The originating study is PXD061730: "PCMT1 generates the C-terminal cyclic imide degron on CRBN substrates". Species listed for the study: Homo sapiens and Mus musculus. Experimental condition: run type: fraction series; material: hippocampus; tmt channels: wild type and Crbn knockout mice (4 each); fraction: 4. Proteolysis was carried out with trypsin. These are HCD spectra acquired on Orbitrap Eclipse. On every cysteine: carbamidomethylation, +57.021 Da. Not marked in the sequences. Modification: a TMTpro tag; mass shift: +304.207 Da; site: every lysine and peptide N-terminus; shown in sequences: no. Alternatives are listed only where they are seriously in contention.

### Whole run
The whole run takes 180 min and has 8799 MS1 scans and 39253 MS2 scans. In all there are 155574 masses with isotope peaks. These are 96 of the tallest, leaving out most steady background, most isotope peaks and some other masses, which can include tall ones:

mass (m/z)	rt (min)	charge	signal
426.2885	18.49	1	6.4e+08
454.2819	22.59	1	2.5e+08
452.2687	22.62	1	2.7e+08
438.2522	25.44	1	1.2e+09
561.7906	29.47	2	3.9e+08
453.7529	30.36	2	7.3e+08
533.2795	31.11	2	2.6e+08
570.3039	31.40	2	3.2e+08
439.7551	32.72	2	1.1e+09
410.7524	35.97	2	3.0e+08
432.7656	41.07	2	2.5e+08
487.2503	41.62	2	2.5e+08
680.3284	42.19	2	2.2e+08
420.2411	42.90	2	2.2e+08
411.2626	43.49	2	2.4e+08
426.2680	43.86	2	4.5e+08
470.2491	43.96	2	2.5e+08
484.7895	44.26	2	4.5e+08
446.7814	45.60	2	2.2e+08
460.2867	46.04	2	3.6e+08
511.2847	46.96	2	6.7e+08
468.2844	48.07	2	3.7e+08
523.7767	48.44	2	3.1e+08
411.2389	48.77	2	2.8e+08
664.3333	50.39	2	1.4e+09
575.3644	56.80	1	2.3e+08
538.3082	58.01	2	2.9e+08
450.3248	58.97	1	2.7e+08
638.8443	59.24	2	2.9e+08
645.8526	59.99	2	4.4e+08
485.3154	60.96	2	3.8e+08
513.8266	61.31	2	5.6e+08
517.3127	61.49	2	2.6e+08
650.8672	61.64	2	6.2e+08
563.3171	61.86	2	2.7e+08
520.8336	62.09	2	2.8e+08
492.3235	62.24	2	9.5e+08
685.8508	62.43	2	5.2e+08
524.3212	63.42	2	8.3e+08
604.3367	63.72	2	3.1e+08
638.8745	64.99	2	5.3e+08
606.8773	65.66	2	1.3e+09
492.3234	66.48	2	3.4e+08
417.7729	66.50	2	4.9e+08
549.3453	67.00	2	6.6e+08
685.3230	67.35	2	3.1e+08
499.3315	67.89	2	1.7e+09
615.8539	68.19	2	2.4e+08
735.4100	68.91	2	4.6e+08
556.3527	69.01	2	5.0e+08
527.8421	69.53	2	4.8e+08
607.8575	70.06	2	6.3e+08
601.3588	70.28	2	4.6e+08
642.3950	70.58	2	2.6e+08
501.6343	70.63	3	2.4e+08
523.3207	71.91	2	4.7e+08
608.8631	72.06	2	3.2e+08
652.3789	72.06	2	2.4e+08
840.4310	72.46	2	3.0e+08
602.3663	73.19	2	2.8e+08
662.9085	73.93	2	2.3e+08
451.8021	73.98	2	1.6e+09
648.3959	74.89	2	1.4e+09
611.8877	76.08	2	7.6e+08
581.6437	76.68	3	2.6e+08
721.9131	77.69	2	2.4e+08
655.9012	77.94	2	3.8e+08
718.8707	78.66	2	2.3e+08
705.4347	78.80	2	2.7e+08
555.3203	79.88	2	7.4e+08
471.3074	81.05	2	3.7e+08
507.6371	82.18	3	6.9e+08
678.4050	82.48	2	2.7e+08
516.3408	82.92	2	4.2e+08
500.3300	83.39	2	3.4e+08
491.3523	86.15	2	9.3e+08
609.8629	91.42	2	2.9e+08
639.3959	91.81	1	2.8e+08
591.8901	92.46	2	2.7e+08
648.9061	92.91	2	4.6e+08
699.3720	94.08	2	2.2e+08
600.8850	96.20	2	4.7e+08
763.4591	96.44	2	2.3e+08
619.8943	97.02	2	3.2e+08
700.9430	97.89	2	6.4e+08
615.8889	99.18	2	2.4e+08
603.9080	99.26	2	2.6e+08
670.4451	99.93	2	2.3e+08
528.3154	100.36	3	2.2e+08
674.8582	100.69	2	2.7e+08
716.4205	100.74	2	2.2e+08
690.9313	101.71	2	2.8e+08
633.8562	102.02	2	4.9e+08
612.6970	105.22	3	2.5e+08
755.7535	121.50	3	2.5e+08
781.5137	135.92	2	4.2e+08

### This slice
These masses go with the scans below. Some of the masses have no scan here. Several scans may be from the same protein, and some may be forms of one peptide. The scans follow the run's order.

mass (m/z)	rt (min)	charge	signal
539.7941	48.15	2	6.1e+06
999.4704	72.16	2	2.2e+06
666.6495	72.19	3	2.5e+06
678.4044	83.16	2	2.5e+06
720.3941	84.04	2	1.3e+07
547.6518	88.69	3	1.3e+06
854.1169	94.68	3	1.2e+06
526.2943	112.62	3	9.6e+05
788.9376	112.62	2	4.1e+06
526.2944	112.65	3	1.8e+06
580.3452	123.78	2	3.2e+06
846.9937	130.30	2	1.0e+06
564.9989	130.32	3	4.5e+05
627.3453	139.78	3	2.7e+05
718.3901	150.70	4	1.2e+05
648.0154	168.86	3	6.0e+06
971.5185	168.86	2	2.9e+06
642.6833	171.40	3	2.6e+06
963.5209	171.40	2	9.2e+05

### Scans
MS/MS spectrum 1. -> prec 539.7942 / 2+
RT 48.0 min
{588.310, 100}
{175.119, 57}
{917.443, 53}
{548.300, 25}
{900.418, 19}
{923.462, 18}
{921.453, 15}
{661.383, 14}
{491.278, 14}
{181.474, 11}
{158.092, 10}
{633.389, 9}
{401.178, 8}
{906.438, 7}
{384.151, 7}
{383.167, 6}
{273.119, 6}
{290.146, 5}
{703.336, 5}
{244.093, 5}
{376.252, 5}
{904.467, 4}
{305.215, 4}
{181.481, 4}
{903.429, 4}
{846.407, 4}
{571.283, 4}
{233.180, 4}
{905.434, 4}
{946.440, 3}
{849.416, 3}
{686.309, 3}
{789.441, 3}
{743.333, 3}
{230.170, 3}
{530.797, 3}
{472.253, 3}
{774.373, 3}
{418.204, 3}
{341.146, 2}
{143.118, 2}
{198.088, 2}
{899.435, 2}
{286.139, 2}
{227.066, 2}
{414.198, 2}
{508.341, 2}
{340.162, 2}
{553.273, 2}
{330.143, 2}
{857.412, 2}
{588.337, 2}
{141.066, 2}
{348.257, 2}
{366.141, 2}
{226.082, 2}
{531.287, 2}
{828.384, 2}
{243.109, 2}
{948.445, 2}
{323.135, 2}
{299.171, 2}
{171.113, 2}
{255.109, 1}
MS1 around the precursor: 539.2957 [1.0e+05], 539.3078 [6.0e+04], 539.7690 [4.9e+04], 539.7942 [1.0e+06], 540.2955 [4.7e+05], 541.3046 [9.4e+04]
Assignment: ADGIQDR
Match probability: 0.99
Competing matches: none
Interpreted peaks: int(GI-CO) = 143.118, y1-NH3 = 158.092, int(GI) = 171.113, y1 = 175.119, int(QD) = 244.093, y2-NH3 = 273.119, int(DGI) = 286.139, y2 = 290.146, int(GIQ) = 299.171, intact tag = 305.215, a1 = 348.257, b1 = 376.252, y3-NH3 = 401.178, int(DGIQ) = 414.198, y3 = 418.204, b2 = 491.278, y4 = 531.287, b3 = 548.300, y5-NH3 = 571.283, y5 = 588.310, a4 = 633.389, b4 = 661.383, y6-NH3 = 686.309, y6 = 703.336, b5 = 789.441, b6 = 904.467

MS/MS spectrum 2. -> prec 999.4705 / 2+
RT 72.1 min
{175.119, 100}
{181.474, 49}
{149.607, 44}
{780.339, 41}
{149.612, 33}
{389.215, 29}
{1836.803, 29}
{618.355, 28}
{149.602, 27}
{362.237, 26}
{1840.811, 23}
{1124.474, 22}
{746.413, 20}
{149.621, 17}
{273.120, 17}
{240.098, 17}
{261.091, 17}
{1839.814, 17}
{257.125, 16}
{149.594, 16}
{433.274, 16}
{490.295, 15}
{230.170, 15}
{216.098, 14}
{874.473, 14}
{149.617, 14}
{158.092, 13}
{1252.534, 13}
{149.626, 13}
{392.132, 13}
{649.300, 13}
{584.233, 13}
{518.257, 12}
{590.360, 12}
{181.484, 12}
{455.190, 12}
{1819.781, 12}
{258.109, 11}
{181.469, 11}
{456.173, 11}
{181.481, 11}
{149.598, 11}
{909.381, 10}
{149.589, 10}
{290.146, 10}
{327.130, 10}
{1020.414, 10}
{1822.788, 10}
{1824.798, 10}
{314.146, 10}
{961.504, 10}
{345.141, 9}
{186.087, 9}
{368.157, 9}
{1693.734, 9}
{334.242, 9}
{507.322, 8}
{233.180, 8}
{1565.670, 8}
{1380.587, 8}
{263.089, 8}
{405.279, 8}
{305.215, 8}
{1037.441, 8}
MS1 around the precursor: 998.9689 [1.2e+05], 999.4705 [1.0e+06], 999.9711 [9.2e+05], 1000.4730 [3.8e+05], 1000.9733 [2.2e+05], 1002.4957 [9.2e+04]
Assignment: GAGQQQSQEMMEVDR
Match probability: 0.99
Competing matches: none
Interpreted peaks: y1-NH3 = 158.092, y1 = 175.119, int(GQ) = 186.087, int(QS) = 216.098, int(QE-H2O) = 240.098, int(QQ) = 257.125, int(QE) = 258.109, int(EM) = 261.091, int(MM) = 263.089, y2-NH3 = 273.120, y2 = 290.146, intact tag = 305.215, int(GQQ) = 314.146, int(SQE-H2O) = 327.130, a1 = 334.242, int(SQE) = 345.141, b1 = 362.237, y3 = 389.215, int(EMM) = 392.132, a2 = 405.279, b2 = 433.274, y7++ = 455.190, b3 = 490.295, y4 = 518.257, a4 = 590.360, b4 = 618.355, y5 = 649.300, b5 = 746.413, y6 = 780.339, b6 = 874.473, y7 = 909.381, b7 = 961.504, y8-NH3 = 1020.414, y8 = 1037.441, y9 = 1124.474, y10 = 1252.534, y11 = 1380.587, y13 = 1565.670

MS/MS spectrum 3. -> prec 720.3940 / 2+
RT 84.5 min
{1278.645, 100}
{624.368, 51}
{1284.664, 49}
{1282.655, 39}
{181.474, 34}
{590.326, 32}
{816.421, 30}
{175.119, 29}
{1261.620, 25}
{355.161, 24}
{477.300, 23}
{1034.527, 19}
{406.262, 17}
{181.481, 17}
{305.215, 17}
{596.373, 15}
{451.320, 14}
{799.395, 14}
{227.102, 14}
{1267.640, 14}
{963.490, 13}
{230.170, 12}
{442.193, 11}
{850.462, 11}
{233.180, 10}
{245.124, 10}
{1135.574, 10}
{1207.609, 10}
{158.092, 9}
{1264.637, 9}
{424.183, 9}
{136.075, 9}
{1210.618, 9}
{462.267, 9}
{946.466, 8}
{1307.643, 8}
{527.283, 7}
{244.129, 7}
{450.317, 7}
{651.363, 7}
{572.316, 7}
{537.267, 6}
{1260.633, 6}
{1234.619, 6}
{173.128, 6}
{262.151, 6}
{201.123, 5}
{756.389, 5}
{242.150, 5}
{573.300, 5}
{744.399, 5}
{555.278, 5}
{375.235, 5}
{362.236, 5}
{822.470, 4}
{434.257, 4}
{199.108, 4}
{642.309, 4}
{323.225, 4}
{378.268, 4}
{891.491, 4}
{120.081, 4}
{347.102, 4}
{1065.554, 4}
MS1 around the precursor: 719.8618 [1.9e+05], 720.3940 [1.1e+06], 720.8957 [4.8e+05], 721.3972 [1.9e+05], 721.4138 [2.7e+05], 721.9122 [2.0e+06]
Assignment: TAFPEQSLSR
Match probability: 0.99
Competing matches: none
Interpreted peaks: Imm-F = 120.081, y1-NH3 = 158.092, y1 = 175.119, y2-NH3 = 245.124, y2 = 262.151, intact tag = 305.215, int(PEQ) = 355.161, y3 = 375.235, a1 = 378.268, b1 = 406.262, int(PEQS) = 442.193, y4 = 462.267, b2 = 477.300, int(PEQSL) = 555.278, y5-H2O = 572.316, y5-NH3 = 573.300, y5 = 590.326, a3 = 596.373, b3 = 624.368, int(PEQSLS) = 642.309, y7-NH3 = 799.395, y7 = 816.421, a5 = 822.470, b5 = 850.462, y8-NH3 = 946.466, y8 = 963.490, y9 = 1034.527, b7 = 1065.554

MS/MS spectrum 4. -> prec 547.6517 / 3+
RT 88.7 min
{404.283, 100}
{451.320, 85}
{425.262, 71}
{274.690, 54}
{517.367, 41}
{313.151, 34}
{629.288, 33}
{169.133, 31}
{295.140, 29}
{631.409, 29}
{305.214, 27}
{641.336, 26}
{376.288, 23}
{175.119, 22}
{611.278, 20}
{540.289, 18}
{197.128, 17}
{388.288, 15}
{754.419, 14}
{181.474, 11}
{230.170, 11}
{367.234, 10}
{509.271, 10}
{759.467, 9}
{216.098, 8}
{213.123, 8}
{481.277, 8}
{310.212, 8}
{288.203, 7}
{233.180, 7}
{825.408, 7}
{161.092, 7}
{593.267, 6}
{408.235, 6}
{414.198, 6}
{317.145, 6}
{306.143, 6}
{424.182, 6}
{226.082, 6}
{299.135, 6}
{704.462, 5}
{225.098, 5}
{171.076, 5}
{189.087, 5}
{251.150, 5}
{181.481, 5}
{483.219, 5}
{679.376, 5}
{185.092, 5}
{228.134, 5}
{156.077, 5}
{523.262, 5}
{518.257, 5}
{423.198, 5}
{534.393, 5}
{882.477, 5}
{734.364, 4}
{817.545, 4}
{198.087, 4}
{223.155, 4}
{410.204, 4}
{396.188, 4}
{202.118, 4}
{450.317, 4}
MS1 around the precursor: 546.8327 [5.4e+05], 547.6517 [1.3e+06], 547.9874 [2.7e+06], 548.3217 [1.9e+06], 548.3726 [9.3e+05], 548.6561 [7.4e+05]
Assignment: VLNQQLTN(deam)HIR
Match probability: 0.99
Competing matches: none
Interpreted peaks: y1 = 175.119, y2 = 288.203, intact tag = 305.214, a1 = 376.288, b1 = 404.283, y3-NH3 = 408.235, y3 = 425.262, b2 = 517.367, y4-NH3 = 523.262, y4 = 540.289, b3 = 631.409, y5 = 641.336, y6 = 754.419, b4 = 759.467, y7 = 882.477

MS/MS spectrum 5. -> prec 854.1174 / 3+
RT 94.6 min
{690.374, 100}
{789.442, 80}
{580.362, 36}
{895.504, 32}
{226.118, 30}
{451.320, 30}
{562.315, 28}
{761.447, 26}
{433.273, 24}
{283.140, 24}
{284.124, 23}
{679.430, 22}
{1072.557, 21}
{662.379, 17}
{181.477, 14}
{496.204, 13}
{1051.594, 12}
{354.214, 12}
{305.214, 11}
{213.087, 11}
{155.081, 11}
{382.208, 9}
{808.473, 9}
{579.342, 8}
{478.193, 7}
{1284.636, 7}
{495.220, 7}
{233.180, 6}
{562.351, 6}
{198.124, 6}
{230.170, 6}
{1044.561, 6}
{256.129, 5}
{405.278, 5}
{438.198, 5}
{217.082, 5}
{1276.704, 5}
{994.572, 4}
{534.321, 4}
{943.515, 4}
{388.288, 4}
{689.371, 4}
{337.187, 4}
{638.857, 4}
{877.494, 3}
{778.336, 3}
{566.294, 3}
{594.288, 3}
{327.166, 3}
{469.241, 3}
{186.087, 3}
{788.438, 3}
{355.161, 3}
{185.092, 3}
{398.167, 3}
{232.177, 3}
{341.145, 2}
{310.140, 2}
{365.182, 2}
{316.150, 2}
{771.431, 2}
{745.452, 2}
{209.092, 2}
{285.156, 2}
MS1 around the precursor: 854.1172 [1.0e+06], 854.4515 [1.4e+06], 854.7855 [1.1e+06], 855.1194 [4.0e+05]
Assignment: QEQVPGEPDPQGVSEVEK
Match probability: 0.99
Competing matches: none
Interpreted peaks: int(PG) = 155.081, int(PD-CO) = 185.092, int(QG) = 186.087, int(PQ-CO) = 198.124, int(PD) = 213.087, int(SE) = 217.082, int(PQ) = 226.118, int(PQG) = 283.140, int(PGE) = 284.124, int(QGV) = 285.156, intact tag = 305.214, int(PDP) = 310.140, int(VSE) = 316.150, int(DPQ) = 341.145, int(QVPG) = 382.208, int(DPQG) = 398.167, a1 = 405.278, b1 = 433.273, int(PDPQ) = 438.198, y1 = 451.320, int(PQGVS) = 469.241, int(PDPQG) = 495.220, int(PGEPD) = 496.204, a2 = 534.321, b2 = 562.315, y2-H2O = 562.351, y2 = 580.362, int(PDPQGV) = 594.288, y9++ = 638.857, a3 = 662.379, y3 = 679.430, b3 = 690.374, a4 = 761.447, b4-H2O = 771.431, b4 = 789.442, y4 = 808.473, y5-H2O = 877.494, y5 = 895.504, b6 = 943.515, y6 = 994.572, a7 = 1044.561, y7 = 1051.594, b7 = 1072.557, y9 = 1276.704, b9 = 1284.636

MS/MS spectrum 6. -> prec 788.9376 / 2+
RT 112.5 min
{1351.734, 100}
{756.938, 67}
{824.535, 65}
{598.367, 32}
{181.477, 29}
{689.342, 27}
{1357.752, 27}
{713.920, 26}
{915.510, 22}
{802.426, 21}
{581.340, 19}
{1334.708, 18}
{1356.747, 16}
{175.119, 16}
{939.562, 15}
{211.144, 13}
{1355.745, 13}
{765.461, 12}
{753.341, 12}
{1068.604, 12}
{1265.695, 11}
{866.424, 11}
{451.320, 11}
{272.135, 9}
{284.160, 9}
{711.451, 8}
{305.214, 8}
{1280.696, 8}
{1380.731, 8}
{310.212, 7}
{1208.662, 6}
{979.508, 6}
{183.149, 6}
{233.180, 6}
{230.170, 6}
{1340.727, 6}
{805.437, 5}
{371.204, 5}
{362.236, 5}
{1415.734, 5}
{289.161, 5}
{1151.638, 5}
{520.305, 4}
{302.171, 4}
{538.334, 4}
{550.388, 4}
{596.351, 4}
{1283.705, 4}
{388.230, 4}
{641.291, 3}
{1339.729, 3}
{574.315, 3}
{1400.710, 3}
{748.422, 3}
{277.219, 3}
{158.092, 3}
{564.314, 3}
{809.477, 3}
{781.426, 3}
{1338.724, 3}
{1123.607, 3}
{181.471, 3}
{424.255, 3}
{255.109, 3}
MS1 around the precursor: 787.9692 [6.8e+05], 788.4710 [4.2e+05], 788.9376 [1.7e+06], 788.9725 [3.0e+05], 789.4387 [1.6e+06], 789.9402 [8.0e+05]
Assignment: GM(ox)EDLIPLVNR
Match probability: 0.99
Competing matches: none
Interpreted peaks: y1-NH3 = 158.092, y1 = 175.119, y2-NH3 = 272.135, y2 = 289.161, intact tag = 305.214, int(PLV) = 310.212, b1 = 362.236, y3-NH3 = 371.204, y3 = 388.230, int(PLVN) = 424.255, b3-CH4SO = 574.315, y5-NH3 = 581.340, y5 = 598.367, b4-CH4SO = 689.342, y6 = 711.451, b4 = 753.341, precursor-CH4SO++ = 756.938, b5-CH4SO = 802.426, y7 = 824.535, b5 = 866.424, b6-CH4SO = 915.510, y8 = 939.562, b6 = 979.508, y9 = 1068.604, y10-CH4SO = 1151.638

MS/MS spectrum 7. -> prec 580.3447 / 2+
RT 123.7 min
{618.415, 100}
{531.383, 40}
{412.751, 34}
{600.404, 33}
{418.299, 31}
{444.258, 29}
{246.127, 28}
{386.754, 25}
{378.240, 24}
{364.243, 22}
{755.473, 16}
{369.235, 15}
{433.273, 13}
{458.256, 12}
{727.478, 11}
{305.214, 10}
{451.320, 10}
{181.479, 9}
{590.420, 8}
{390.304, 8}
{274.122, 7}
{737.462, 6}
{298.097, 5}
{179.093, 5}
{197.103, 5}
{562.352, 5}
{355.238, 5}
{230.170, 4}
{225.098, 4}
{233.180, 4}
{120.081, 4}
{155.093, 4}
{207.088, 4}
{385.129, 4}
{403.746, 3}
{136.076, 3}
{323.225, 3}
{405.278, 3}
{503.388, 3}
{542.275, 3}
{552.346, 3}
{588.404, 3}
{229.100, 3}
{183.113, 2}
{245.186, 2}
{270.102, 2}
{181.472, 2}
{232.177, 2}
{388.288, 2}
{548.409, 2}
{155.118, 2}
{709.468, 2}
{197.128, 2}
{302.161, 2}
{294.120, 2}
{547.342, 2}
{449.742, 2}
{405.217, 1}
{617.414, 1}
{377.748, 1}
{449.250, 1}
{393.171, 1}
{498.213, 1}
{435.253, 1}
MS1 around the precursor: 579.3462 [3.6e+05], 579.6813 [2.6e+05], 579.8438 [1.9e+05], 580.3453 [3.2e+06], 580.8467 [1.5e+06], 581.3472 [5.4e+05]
Assignment: LLSHCLL
Match probability: 0.90
Competing matches: none
Interpreted peaks: int(SH-CO) = 197.103, int(SH-H2O) = 207.088, int(SH) = 225.098, y2 = 245.186, int(CL-CO) = 246.127, int(HC-CO) = 270.102, int(CL) = 274.122, int(HC) = 298.097, intact tag = 305.214, b4-H2O++ = 369.235, b4++ = 378.240, int(SHC) = 385.129, a1 = 390.304, y3 = 405.217, b1 = 418.299, b5-H2O++ = 449.250, b5++ = 458.256, int(LSHC) = 498.213, a2 = 503.388, b2 = 531.383, y4 = 542.275, a3 = 590.420, b3-H2O = 600.404, b3 = 618.415, a4 = 727.478, b4-H2O = 737.462, b4 = 755.473

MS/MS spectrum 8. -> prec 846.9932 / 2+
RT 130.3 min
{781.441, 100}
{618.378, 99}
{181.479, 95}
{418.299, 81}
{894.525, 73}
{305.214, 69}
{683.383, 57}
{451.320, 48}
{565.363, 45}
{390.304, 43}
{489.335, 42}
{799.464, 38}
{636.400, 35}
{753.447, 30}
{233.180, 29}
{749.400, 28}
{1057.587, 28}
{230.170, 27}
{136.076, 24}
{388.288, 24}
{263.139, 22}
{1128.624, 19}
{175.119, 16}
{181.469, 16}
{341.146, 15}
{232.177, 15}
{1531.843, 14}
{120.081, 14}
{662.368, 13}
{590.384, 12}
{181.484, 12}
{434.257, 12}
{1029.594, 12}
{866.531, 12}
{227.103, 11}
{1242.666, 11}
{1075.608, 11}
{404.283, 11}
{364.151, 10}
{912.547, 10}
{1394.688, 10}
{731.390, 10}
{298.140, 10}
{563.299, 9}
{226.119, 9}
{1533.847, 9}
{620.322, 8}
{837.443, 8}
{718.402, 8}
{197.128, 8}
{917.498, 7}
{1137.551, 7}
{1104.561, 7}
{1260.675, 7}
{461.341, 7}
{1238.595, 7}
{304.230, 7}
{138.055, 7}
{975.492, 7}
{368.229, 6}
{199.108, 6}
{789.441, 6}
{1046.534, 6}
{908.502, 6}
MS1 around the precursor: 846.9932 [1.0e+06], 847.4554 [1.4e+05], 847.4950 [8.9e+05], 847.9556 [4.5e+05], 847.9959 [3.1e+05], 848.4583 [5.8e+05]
Assignment: LAEYLYANK
Match probability: 0.99
Competing matches: none
Interpreted peaks: Imm-Y = 136.076, intact tag = 305.214, int(AEY) = 364.151, a1 = 390.304, b1 = 418.299, y1 = 451.320, a2 = 461.341, b2 = 489.335, y2 = 565.363, a3 = 590.384, b3 = 618.378, y3 = 636.400, a4 = 753.447, b4 = 781.441, y4 = 799.464, a5 = 866.531, b5 = 894.525, y5 = 912.547, a6 = 1029.594, b6 = 1057.587, y6 = 1075.608, b7 = 1128.624, b8 = 1242.666

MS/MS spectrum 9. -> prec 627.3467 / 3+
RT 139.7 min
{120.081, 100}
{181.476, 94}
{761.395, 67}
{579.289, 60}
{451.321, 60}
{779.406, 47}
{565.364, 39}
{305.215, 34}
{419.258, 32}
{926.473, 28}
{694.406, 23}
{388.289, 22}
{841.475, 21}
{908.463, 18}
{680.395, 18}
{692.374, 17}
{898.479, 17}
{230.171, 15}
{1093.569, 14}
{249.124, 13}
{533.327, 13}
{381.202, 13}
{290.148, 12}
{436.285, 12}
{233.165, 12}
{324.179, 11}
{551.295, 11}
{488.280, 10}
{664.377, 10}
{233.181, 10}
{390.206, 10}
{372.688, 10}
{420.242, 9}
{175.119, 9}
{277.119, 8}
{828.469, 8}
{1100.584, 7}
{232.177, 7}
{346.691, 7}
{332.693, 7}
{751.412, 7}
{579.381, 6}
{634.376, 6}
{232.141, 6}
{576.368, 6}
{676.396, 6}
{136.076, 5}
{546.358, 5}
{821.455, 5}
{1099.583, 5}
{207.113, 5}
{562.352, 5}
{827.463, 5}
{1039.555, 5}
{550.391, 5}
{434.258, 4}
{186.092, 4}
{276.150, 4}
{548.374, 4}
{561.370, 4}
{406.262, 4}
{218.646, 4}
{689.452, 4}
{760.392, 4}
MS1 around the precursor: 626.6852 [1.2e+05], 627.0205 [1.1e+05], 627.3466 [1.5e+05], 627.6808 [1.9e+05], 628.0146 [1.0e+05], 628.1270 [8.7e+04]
Assignment: NCISFIFENK
Match probability: 0.99
Competing matches: none
Interpreted peaks: Imm-F = 120.081, int(FE-CO) = 249.124, int(FE) = 277.119, intact tag = 305.215, int(IFE) = 390.206, b1 = 419.258, y1 = 451.321, a2 = 551.295, y2 = 565.364, b2 = 579.289, a3 = 664.377, y3-H2O = 676.396, b3 = 692.374, y3 = 694.406, a4 = 751.412, b4-H2O = 761.395, b4 = 779.406, y4 = 841.475, a5 = 898.479, b5-H2O = 908.463, b5 = 926.473, b6 = 1039.555

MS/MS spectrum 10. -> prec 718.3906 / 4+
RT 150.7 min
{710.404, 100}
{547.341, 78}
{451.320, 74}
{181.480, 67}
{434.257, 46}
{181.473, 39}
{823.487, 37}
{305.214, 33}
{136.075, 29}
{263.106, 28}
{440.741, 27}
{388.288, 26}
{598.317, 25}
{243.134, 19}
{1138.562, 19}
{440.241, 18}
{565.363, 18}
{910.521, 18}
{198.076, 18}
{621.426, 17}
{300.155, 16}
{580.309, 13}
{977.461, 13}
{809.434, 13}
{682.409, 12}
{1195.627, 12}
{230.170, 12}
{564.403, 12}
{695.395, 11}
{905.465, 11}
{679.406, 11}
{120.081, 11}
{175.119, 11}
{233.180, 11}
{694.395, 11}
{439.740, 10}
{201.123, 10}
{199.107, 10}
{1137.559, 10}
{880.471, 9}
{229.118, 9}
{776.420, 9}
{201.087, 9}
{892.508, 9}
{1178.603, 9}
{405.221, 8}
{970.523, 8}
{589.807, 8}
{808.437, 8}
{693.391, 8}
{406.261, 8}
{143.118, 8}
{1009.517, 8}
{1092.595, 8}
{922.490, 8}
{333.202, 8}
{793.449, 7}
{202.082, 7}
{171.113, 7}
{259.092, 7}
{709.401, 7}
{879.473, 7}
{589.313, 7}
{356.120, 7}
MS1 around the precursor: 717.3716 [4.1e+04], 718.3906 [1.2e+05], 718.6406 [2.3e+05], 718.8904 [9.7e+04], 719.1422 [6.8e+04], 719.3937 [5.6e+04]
Assignment: ELYLSNNGIEVIEGLENNNK
Match probability: 0.99
Competing matches: none
Interpreted peaks: Imm-Y = 136.075, int(GI-CO) = 143.118, int(GI) = 171.113, int(LS) = 201.123, int(SN) = 202.082, int(EV) = 229.118, int(IE) = 243.134, int(GIE) = 300.155, intact tag = 305.214, a1 = 406.261, b1 = 434.257, y1 = 451.320, b2 = 547.341, y2 = 565.363, y3 = 679.406, a3 = 682.409, b3 = 710.404, y4-NH3 = 776.420, y4 = 793.449, b4 = 823.487, b5-H2O = 892.508, y5-NH3 = 905.465, b5 = 910.521, y5 = 922.490, y7 = 1092.595, b8-NH3 = 1178.603, b8 = 1195.627

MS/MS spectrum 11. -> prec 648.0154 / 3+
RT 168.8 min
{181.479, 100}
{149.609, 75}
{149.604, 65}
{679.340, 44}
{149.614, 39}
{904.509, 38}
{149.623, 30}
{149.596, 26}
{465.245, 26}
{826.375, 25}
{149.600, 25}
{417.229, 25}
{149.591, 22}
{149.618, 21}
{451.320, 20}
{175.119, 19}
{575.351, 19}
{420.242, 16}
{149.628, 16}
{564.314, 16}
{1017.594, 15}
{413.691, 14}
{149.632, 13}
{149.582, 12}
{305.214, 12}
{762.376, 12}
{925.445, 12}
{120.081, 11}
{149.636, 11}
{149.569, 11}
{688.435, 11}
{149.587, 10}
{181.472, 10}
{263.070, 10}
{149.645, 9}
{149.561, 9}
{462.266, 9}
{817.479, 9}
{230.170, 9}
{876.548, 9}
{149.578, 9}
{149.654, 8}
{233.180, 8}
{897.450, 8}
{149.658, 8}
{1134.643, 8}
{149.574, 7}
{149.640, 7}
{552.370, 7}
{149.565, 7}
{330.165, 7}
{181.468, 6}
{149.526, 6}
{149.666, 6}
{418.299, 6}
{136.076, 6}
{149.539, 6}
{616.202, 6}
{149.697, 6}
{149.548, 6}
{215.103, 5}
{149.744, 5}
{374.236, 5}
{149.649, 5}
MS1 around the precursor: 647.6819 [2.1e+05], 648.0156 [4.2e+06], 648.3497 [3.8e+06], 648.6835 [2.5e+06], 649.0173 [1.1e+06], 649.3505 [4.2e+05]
Assignment: CVDM(ox)VISELISTVR
Match probability: 0.99
Competing matches: none
Interpreted peaks: y1 = 175.119, intact tag = 305.214, int(ISE) = 330.165, y4 = 462.266, b1 = 465.245, b2 = 564.314, y5 = 575.351, b3 = 679.340, y6 = 688.435, b4-CH4SO = 762.376, y7 = 817.479, b4 = 826.375, a5 = 897.450, y8 = 904.509, b5 = 925.445, y9 = 1017.594

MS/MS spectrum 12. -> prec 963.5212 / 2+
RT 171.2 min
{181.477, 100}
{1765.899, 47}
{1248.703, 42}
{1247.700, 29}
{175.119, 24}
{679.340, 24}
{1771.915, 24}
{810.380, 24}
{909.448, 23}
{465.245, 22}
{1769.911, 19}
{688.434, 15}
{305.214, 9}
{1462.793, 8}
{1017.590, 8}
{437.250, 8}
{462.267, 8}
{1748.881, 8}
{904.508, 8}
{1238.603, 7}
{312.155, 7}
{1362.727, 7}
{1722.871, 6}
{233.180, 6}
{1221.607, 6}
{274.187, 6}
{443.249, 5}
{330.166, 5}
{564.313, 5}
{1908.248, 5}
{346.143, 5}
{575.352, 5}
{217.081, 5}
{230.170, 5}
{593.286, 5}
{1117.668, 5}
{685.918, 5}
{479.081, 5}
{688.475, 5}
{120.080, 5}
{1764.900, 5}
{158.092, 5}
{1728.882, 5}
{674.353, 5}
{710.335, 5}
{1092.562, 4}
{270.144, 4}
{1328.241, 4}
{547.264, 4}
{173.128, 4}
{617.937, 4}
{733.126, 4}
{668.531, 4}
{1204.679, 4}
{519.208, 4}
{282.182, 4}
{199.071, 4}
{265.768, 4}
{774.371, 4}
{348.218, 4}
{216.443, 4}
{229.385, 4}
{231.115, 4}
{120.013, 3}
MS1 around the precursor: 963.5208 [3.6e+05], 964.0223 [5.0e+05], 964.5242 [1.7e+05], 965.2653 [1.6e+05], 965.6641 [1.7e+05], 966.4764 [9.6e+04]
Relative to scan 11, this peptide measures about 16.00 Da lighter. Recurring here: scan 11's b2, b3, y1, y4, y5, y6, y8 and y9. Shifted by that mass: that scan's b4 to 810.380, b5 to 909.448.
Assignment: CVDMVISELISTVR
Match probability: 0.99
Competing matches: none
Interpreted peaks: y1-NH3 = 158.092, y1 = 175.119, y2 = 274.187, intact tag = 305.214, int(ISE-H2O) = 312.155, int(ISE) = 330.166, int(VDM) = 346.143, a1 = 437.250, int(ISEL) = 443.249, y4 = 462.267, b1 = 465.245, b2 = 564.313, y5 = 575.352, b3 = 679.340, y6 = 688.434, b4 = 810.380, y8 = 904.508, b5 = 909.448, y9 = 1017.590, b8 = 1238.603, y11 = 1247.700, y11 M+1 = 1248.703, y12 = 1362.727

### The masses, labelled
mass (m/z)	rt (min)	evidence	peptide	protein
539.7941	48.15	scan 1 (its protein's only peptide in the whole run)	ADGIQDR	Snx18 (rests on one peptide)
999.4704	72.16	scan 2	GAGQQQSQEMMEVDR	Ppp1r7
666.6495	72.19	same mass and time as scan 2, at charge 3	GAGQQQSQEMMEVDR	Ppp1r7
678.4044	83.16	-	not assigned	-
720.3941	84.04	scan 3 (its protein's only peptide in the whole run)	TAFPEQSLSR	Shisa6 (rests on one peptide)
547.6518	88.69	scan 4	VLNQQLTN(deam)HIR	Dnm1 (or a close relative)
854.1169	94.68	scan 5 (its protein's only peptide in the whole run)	QEQVPGEPDPQGVSEVEK	Ogfr (rests on one peptide)
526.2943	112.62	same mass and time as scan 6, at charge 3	GM(ox)EDLIPLVNR	Dnm1
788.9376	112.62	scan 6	GM(ox)EDLIPLVNR	Dnm1
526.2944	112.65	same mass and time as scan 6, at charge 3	GM(ox)EDLIPLVNR	Dnm1
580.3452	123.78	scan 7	LLSHCLL	Hba-a1 (or a close relative)
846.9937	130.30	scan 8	LAEYLYANK	Me2
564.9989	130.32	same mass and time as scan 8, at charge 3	LAEYLYANK	Me2
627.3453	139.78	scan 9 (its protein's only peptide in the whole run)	NCISFIFENK	Sbf2 (rests on one peptide)
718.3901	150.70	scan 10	ELYLSNNGIEVIEGLENNNK	Ppp1r7
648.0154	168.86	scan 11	CVDM(ox)VISELISTVR	Dnm1
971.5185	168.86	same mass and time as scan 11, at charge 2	CVDM(ox)VISELISTVR	Dnm1
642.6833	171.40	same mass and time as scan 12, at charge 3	CVDMVISELISTVR	Dnm1
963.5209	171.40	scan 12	CVDMVISELISTVR	Dnm1

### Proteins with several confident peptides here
- Scans 2 and 10: 2 peptides of Protein phosphatase 1 regulatory subunit 7 (Ppp1r7, Q3UM45). These scans cover residues 6-20 and 257-276 of its 361 residues.
- Scans 4, 6, 11 and 12: 3 peptides of Dynamin-1 (Dnm1, P39053). These scans cover residues 5-15, 280-290 and 427-440 of its 867 residues. 1 of the peptides could also come from a close relative.